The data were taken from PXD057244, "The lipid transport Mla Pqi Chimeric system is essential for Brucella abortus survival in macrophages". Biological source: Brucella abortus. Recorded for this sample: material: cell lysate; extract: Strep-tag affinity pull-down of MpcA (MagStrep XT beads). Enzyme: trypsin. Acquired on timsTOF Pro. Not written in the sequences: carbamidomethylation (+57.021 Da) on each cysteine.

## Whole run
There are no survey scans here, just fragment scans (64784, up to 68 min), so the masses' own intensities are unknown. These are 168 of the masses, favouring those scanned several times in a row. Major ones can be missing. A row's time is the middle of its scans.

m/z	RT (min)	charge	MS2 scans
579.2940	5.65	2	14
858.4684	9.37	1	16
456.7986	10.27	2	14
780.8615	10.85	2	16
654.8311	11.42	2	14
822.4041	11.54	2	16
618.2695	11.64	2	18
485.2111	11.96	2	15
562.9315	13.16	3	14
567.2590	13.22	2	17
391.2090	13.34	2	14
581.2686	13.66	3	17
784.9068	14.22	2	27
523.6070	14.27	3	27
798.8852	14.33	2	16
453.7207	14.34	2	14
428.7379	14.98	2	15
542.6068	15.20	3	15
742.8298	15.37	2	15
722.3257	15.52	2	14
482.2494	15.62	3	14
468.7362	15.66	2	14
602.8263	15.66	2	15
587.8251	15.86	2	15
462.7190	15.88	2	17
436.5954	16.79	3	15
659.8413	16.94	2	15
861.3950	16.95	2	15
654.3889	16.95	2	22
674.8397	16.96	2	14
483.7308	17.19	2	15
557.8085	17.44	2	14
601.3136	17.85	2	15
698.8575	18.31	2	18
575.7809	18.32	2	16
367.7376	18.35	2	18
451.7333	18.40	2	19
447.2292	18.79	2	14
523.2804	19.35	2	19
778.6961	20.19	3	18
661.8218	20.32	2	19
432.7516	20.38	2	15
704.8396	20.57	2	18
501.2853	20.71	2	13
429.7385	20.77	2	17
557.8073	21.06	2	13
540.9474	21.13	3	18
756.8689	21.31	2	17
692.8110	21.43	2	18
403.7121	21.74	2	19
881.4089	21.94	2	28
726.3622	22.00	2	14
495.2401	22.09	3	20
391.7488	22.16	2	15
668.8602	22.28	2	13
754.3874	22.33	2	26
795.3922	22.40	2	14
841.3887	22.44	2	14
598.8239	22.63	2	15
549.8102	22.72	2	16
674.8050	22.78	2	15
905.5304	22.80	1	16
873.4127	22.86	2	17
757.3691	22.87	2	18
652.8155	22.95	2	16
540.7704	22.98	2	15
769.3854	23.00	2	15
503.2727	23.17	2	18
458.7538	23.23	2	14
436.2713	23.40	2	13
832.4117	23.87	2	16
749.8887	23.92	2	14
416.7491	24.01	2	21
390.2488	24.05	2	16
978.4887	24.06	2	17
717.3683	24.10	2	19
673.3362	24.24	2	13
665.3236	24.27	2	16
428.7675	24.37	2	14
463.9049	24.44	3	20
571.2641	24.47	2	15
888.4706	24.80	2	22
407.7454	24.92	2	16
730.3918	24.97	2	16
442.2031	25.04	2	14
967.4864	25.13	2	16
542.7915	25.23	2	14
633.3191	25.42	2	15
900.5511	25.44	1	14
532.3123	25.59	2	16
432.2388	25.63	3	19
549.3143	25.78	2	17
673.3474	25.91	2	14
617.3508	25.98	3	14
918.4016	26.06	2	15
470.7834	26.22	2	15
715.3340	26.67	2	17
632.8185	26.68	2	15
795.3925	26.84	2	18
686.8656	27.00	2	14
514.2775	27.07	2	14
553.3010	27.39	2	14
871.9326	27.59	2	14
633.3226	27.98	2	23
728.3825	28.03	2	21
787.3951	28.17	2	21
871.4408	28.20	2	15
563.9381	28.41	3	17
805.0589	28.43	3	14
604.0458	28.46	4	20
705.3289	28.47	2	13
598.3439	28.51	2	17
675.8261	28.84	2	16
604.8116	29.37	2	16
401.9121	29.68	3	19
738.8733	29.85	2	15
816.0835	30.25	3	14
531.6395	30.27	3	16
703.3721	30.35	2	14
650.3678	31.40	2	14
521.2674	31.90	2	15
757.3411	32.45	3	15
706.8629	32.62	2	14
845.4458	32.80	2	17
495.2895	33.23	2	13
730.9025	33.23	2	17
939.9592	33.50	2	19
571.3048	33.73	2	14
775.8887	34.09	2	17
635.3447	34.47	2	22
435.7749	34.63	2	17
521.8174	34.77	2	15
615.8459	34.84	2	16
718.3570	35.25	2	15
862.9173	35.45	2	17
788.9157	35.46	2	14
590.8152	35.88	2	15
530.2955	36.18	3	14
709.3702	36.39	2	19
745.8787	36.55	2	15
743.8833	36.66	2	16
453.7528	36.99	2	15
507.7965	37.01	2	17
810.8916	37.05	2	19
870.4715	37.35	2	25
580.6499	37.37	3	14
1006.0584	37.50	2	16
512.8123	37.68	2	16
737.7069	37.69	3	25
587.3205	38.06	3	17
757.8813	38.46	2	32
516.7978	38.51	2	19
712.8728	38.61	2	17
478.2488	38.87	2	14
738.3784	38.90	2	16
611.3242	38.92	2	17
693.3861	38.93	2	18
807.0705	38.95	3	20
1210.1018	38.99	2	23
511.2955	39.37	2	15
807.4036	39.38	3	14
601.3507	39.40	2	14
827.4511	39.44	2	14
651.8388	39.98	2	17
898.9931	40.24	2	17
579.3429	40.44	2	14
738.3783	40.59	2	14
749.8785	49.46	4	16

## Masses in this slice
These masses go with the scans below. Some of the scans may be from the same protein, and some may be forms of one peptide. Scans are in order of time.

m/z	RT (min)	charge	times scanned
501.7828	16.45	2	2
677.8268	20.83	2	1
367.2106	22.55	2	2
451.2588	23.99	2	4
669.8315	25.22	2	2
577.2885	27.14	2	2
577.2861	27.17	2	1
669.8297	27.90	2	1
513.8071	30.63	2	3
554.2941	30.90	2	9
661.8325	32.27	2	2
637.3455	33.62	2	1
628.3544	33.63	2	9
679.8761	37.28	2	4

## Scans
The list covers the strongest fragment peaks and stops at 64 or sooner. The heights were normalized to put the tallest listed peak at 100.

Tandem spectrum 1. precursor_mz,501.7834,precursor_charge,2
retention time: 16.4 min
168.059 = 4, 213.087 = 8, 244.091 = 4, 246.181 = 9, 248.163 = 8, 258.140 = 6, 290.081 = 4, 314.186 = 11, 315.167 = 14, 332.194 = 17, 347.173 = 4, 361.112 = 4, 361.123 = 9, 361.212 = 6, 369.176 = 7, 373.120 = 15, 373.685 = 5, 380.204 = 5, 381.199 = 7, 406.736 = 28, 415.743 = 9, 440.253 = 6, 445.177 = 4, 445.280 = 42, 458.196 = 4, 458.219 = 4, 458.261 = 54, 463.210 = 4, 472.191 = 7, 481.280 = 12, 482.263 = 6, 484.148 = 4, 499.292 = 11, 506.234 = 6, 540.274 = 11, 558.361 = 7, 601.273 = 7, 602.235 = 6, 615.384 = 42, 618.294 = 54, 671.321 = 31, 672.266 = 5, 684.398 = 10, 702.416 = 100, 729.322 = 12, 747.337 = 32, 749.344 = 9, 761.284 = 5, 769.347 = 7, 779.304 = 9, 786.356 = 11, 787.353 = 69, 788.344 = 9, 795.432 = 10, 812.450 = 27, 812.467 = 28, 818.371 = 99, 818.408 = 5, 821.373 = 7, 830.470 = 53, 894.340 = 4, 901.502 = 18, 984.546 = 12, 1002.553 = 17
Proposed sequence: TAQSGLLQGK (prob. 0.99)
Protein: Enoyl-[acyl-carrier-protein] reductase [NADH] (fabI-1, Q57EU5)
What each peak is: 332.194 -> y3, 445.280 -> y4, 558.361 -> y5, 615.384 -> y6, 702.416 -> y7, 830.470 -> y8, 415.743 -> y8^2, 901.502 -> y9, 315.167 -> y3-NH3, 684.398 -> y7-H2O, 812.467 -> y8-H2O, 406.736 -> y8-H2O^2, 540.274 -> b6-H2O
Looks chimeric with: ALAECPDVK (2+), giving 246.181 -> y2, 458.261 -> y4, 618.294 -> y5, 747.337 -> y6, 818.371 -> y7

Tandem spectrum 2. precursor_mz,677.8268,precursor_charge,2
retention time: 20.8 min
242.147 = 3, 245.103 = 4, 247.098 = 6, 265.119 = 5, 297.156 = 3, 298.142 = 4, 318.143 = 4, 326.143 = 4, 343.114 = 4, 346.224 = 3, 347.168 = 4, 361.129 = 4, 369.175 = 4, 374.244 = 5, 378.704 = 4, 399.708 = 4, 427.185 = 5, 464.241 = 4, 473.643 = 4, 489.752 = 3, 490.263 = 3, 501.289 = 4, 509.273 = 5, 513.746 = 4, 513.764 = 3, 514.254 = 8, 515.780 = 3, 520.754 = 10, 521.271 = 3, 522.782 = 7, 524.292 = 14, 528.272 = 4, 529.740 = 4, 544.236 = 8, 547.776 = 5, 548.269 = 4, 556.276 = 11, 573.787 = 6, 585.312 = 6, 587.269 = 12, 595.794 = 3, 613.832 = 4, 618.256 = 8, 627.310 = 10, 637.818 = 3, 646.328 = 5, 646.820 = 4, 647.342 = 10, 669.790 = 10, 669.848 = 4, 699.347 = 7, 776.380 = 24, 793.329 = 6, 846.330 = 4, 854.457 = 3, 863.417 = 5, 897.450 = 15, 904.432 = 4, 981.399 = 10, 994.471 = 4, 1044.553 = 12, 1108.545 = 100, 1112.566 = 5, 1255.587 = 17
Proposed sequence: VM(+15.99)PNYNVM(+15.99)GVAK (prob. 0.90)
Protein: Enoyl-[acyl-carrier-protein] reductase [NADH] (fabI-1, Q57EU5)
What each peak is: 374.244 -> y4, 521.271 -> y5, 897.450 -> y8, 1108.545 -> y10, 1255.587 -> y11, 981.399 -> b8, 994.471 -> y9-NH3, 1044.553 -> y10-CH4SO

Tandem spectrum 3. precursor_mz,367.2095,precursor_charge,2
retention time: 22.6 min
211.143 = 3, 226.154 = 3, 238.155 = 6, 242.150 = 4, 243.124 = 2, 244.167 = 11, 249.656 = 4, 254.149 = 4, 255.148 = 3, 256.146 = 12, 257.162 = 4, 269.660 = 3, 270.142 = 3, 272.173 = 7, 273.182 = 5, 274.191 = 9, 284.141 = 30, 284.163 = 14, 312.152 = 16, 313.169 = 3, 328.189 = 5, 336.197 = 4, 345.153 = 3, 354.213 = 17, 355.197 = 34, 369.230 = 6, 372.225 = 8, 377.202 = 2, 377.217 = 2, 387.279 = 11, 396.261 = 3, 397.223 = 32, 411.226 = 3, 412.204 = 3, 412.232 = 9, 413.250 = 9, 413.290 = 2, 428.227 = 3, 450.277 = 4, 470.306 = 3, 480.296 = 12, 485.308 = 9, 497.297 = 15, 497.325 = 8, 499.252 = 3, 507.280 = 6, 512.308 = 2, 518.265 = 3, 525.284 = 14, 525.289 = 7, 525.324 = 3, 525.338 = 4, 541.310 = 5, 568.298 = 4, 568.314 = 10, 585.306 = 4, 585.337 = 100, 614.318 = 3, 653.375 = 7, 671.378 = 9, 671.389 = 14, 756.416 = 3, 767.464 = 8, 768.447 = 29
Proposed sequence: unidentified

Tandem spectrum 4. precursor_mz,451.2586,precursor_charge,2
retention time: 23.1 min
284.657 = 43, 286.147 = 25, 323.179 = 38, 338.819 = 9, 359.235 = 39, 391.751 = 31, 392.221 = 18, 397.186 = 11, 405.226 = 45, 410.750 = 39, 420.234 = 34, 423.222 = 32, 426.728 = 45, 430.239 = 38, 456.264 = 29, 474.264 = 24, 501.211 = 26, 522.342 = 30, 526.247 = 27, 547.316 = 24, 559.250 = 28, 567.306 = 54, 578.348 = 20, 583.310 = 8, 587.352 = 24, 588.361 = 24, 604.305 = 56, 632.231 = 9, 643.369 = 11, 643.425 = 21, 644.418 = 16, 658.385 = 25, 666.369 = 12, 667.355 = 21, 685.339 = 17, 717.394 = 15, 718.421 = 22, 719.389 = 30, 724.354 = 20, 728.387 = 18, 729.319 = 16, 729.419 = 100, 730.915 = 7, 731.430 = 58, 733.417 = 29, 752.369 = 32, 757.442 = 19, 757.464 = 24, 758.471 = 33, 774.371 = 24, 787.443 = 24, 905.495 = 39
Proposed sequence: TAAALDAIR (prob. 0.99)
Protein: 2-dehydro-3-deoxy-phosphogluconate aldolase (BruAb2_0084, Q579Z9)
What each peak is: 359.235 -> y3, 474.264 -> y4, 587.352 -> y5, 658.385 -> y6, 729.419 -> y7, 392.221 -> y8-NH3^2

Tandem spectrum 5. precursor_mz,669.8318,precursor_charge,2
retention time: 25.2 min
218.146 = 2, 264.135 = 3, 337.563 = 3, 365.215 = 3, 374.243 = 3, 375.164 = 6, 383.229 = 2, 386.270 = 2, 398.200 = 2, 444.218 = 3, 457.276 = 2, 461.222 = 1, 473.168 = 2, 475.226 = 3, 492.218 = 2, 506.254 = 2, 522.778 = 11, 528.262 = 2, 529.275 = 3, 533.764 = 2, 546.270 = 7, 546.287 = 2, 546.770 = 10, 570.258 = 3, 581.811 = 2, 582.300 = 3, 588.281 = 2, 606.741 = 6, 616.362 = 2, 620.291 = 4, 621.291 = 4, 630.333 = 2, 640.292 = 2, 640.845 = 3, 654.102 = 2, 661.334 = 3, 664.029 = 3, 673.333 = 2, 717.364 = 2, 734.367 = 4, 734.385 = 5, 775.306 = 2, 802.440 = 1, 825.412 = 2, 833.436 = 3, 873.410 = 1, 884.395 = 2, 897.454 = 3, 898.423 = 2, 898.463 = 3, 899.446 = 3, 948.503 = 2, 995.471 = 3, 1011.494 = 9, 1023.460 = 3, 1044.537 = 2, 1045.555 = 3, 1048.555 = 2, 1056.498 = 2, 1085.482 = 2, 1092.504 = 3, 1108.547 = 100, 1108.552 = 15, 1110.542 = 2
Relative to scan 2, the neutral mass is about 15.99 Da lighter. Shared peaks include scan 2's y4, y8 and y10.
Proposed sequence: VMPNYNVM(+15.99)GVAK (prob. 0.99)
Protein: Enoyl-[acyl-carrier-protein] reductase [NADH] (fabI-1, Q57EU5)
What each peak is: 218.146 -> y2, 374.243 -> y4, 734.385 -> y7, 897.454 -> y8, 1011.494 -> y9, 506.254 -> y9^2, 1108.547 -> y10, 620.291 -> y11^2, 457.276 -> y5-CH4SO, 717.364 -> y7-NH3, 546.270 -> y10-NH3^2, 375.164 -> int. PNY, 588.281 -> int. PNYNV, 898.463 -> y8 13C

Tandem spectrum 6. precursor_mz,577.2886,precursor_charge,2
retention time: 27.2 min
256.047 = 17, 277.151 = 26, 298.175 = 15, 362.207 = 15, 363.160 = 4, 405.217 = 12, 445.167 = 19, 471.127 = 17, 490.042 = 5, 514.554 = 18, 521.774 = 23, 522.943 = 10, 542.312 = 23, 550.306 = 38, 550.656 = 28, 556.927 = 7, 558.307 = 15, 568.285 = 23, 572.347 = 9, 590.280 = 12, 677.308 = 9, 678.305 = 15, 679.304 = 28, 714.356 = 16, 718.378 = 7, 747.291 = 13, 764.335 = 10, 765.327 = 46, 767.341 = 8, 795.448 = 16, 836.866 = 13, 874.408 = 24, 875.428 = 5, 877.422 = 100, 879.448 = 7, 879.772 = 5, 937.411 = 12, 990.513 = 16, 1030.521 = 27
Proposed sequence: YILSGMNAER (prob. 0.90)
Protein: Acyl-CoA dehydrogenase family protein (BruAb2_0433, Q578S6)
What each peak is: 677.308 -> y6, 764.335 -> y7, 877.422 -> y8, 990.513 -> y9, 277.151 -> b2, 568.285 -> precursor-H2O^2

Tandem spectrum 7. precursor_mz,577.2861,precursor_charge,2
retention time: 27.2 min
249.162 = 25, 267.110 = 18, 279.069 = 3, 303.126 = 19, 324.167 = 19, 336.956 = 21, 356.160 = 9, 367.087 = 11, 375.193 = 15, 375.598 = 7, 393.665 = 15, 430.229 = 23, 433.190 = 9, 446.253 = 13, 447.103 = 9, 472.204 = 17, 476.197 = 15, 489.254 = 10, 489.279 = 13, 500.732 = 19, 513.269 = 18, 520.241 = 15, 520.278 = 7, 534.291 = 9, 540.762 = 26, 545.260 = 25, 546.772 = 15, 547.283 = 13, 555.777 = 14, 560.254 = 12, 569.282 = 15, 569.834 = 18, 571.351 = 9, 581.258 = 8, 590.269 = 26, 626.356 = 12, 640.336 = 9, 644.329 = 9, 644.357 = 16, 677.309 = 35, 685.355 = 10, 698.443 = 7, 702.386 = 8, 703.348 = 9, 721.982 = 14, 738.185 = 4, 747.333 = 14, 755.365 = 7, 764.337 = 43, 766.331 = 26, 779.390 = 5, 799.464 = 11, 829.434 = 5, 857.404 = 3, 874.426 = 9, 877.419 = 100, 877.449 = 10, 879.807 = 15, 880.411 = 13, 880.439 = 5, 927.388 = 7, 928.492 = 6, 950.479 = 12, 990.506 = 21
Same precursor as scan 6 and at about the same time. Recurring here: that scan's y6, y7, y8 and y9.
Proposed sequence: YILSGMNAER (prob. 0.99)
Protein: Acyl-CoA dehydrogenase family protein (BruAb2_0433, Q578S6)
What each peak is: 375.193 -> y3, 677.309 -> y6, 764.337 -> y7, 877.419 -> y8, 990.506 -> y9, 534.291 -> b5, 779.390 -> b7, 249.162 -> a2

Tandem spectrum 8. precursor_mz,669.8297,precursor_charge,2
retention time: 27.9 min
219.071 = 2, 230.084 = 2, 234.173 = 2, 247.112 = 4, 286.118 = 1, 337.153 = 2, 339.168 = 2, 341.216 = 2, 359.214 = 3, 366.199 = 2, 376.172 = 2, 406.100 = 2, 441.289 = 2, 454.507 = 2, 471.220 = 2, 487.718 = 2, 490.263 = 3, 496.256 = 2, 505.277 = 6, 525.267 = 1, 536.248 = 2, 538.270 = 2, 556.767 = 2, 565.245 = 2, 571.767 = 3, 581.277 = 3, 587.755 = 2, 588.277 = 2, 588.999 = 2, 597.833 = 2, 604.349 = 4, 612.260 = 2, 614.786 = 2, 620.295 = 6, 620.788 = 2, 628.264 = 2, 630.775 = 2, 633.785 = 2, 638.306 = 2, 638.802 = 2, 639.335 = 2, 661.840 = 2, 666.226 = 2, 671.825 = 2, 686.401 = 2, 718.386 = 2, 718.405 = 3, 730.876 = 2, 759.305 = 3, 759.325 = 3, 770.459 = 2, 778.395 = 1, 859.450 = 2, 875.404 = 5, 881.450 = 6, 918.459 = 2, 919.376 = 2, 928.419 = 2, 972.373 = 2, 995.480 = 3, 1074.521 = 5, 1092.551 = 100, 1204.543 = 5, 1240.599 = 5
Compared with scan 2, the neutral mass is about 15.99 Da lighter. Shifted by that mass: scan 2's y5 to 505.277, y8 to 881.450, y10 to 1092.551.
Proposed sequence: VM(+15.99)PNYNVMGVAK (prob. 0.99)
Protein: Enoyl-[acyl-carrier-protein] reductase [NADH] (fabI-1, Q57EU5)
What each peak is: 505.277 -> y5, 604.349 -> y6, 718.386 -> y7, 881.450 -> y8, 995.480 -> y9, 1092.551 -> y10, 620.295 -> y11^2, 247.112 -> b2, 538.270 -> y10-NH3^2, 588.277 -> int. PNYNV

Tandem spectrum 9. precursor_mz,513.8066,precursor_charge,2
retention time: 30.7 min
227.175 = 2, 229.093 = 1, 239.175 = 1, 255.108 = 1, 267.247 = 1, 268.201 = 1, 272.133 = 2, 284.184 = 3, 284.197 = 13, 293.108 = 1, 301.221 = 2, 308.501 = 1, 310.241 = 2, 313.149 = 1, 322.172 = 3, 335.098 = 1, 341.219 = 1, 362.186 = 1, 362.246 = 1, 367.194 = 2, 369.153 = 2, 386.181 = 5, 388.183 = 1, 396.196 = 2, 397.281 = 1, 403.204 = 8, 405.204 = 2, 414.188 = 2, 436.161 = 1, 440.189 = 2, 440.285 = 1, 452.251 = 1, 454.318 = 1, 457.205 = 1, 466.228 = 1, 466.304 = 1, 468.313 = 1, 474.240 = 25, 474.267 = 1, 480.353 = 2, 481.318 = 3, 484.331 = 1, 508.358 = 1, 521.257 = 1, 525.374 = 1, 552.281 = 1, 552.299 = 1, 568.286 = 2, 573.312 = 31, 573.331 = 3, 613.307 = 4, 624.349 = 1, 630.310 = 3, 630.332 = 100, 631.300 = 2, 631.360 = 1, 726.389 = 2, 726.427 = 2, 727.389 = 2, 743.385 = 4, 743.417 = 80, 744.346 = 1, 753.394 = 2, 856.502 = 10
Proposed sequence: GLILGVANNR (prob. 0.99)
Protein: Enoyl-[acyl-carrier-protein] reductase [NADH] (fabI-1, Q57EU5)
What each peak is: 403.204 -> y3, 474.240 -> y4, 573.312 -> y5, 630.332 -> y6, 743.417 -> y7, 856.502 -> y8, 284.197 -> b3, 397.281 -> b4, 272.133 -> y2-NH3, 386.181 -> y3-NH3, 613.307 -> y6-NH3, 726.389 -> y7-NH3, 227.175 -> int. LI, 229.093 -> int. NN, 341.219 -> int. LGVA

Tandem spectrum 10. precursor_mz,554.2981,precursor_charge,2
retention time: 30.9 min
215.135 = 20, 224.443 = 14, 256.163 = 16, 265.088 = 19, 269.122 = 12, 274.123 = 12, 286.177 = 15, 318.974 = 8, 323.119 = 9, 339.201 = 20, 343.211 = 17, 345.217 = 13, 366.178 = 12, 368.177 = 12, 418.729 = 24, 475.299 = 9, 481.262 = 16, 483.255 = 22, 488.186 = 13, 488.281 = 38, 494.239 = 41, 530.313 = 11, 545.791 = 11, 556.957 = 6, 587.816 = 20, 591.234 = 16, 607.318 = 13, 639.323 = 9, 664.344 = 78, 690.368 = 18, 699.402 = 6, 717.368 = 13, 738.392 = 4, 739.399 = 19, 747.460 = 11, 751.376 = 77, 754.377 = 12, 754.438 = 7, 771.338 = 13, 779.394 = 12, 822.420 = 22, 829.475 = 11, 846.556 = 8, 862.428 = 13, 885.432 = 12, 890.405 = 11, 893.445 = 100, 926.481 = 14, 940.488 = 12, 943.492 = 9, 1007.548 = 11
Proposed sequence: TLAASGIGDFR (prob. 0.90)
Protein: Enoyl-[acyl-carrier-protein] reductase [NADH] (fabI-1, Q57EU5)
What each peak is: 494.239 -> y4, 607.318 -> y5, 664.344 -> y6, 751.376 -> y7, 822.420 -> y8, 893.445 -> y9, 215.135 -> b2, 286.177 -> b3, 339.201 -> b4-H2O, 483.255 -> b6-H2O

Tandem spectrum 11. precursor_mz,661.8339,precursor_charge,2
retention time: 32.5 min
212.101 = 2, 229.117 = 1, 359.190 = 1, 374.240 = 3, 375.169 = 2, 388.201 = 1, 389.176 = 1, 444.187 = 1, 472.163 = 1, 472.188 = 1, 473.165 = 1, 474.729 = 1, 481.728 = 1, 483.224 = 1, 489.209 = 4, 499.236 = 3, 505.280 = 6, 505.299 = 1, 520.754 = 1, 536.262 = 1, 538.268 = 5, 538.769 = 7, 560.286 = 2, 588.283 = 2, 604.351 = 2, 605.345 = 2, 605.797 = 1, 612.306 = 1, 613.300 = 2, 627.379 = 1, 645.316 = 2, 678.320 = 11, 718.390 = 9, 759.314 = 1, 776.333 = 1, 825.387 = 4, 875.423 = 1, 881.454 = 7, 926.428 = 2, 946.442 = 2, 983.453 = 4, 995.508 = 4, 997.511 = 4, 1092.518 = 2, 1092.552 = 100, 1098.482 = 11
Against scan 8, this peptide measures about 15.99 Da lighter. The peaks in common include scan 8's y5, y6, y7, y8 and y10. Moved by the same mass, divided by the ion's charge: scan 8's y11^2 to 612.306.
Proposed sequence: VMPNYNVMGVAK (prob. 0.99)
Protein: Enoyl-[acyl-carrier-protein] reductase [NADH] (fabI-1, Q57EU5)
What each peak is: 374.240 -> y4, 505.280 -> y5, 604.351 -> y6, 718.390 -> y7, 881.454 -> y8, 995.508 -> y9, 1092.552 -> y10, 612.306 -> y11^2, 538.268 -> y10-NH3^2, 375.169 -> int. PNY, 489.209 -> int. PNYN, 538.769 -> y10-NH3^2 13C

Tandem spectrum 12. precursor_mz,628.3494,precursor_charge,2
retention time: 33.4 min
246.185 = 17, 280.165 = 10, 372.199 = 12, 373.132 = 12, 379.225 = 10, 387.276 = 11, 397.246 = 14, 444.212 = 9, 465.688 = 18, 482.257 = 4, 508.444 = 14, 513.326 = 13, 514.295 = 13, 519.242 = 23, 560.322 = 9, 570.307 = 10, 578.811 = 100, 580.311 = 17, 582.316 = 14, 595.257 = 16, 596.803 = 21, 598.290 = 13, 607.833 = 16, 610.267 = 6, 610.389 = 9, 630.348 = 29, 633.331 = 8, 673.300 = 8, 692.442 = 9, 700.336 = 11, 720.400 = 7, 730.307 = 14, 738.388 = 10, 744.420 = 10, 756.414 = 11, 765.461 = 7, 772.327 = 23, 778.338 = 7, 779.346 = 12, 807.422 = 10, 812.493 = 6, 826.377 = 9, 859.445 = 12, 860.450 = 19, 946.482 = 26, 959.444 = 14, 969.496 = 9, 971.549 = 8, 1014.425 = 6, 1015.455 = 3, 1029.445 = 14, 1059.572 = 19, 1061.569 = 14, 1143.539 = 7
Proposed sequence: VPISNLIGEEGK (prob. 0.90)
Protein: Acyl-CoA dehydrogenase family protein (BruAb2_0433, Q578S6)
What each peak is: 519.242 -> y5, 859.445 -> y8, 946.482 -> y9, 1059.572 -> y10, 578.811 -> y11^2, 397.246 -> b4, 444.212 -> y4-H2O, 570.307 -> y11-NH3^2

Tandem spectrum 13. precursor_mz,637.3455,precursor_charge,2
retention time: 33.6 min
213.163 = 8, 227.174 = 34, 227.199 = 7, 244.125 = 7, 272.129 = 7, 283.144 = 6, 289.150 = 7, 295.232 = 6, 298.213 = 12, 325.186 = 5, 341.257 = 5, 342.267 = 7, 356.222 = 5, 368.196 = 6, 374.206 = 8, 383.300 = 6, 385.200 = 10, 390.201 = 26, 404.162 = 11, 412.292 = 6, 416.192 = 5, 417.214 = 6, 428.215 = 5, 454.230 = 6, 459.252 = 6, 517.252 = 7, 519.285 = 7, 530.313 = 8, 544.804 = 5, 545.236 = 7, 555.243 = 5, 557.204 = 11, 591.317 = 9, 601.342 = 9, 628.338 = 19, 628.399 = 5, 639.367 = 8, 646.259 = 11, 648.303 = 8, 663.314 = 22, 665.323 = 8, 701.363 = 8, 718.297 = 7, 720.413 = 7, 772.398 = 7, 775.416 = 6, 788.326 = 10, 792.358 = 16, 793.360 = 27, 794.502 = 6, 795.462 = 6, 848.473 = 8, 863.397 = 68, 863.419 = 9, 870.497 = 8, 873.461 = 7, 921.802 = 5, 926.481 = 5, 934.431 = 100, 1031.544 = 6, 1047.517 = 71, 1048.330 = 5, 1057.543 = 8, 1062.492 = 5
Proposed sequence: ILIAAECIGDAK (prob. 0.99)
Protein: Acyl-CoA dehydrogenase family protein (BruAb2_0433, Q578S6)
What each peak is: 390.201 -> y4, 663.314 -> y6, 792.358 -> y7, 863.397 -> y8, 934.431 -> y9, 1047.517 -> y10, 227.174 -> b2, 628.338 -> precursor-H2O^2, 298.213 -> int. LIA

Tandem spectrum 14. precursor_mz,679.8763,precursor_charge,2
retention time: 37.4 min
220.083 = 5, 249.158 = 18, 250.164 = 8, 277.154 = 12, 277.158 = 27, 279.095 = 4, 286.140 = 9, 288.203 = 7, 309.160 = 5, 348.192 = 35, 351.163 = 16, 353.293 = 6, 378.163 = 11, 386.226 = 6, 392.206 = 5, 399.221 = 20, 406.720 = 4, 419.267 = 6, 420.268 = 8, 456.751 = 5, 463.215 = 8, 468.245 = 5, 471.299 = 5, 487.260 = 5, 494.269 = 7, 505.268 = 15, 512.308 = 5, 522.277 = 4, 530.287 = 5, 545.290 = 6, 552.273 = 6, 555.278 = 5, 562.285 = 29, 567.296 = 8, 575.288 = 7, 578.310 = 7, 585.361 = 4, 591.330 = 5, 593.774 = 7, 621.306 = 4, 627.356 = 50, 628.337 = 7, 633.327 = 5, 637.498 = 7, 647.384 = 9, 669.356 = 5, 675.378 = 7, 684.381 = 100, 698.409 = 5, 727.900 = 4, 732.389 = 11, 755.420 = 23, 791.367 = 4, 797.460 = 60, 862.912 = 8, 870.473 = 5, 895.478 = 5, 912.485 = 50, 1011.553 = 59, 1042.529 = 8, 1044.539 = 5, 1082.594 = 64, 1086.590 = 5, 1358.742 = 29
Proposed sequence: YLAVDLGPQNIR (prob. 0.99)
Protein: Enoyl-[acyl-carrier-protein] reductase [NADH] (fabI-1, Q57EU5)
What each peak is: 288.203 -> y2, 627.356 -> y5, 684.381 -> y6, 797.460 -> y7, 912.485 -> y8, 456.751 -> y8^2, 1011.553 -> y9, 1082.594 -> y10, 277.154 -> b2, 348.192 -> b3, 562.285 -> b5, 675.378 -> b6, 732.389 -> b7, 249.158 -> a2, 1358.742 -> precursor, 286.140 -> int. AVD, 399.221 -> int. LAVD

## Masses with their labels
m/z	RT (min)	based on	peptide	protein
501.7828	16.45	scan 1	TAQSGLLQGK	fabI-1
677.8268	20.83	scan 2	VM(+15.99)PNYNVM(+15.99)GVAK	fabI-1
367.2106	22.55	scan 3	not assigned	-
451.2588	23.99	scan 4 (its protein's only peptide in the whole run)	TAAALDAIR	2-dehydro-3-deoxy-phosphogluconate aldolase (Q579Z9) (rests on one peptide)
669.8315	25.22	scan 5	VMPNYNVM(+15.99)GVAK	fabI-1
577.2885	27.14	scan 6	YILSGMNAER	Acyl-CoA dehydrogenase family protein (Q578S6)
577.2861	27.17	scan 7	YILSGMNAER	Acyl-CoA dehydrogenase family protein (Q578S6)
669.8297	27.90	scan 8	VM(+15.99)PNYNVMGVAK	fabI-1
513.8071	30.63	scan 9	GLILGVANNR	fabI-1
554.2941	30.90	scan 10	TLAASGIGDFR	fabI-1
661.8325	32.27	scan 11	VMPNYNVMGVAK	fabI-1
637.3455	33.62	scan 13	ILIAAECIGDAK	Acyl-CoA dehydrogenase family protein (Q578S6)
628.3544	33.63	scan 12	VPISNLIGEEGK	Acyl-CoA dehydrogenase family protein (Q578S6)
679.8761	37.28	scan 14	YLAVDLGPQNIR	fabI-1

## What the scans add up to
- Scans 1, 2, 5, 8, 9, 10, 11 and 14: 5 peptides of Enoyl-[acyl-carrier-protein] reductase [NADH] (fabI-1, Q57EU5). These scans cover residues 2-11, 13-22, 155-166, 175-186 and 197-207 of its 272 residues.
- Scans 6, 7, 12 and 13: 3 peptides of Acyl-CoA dehydrogenase family protein (BruAb2_0433, Q578S6). These scans cover residues 223-234 and 238-259 of its 388 residues.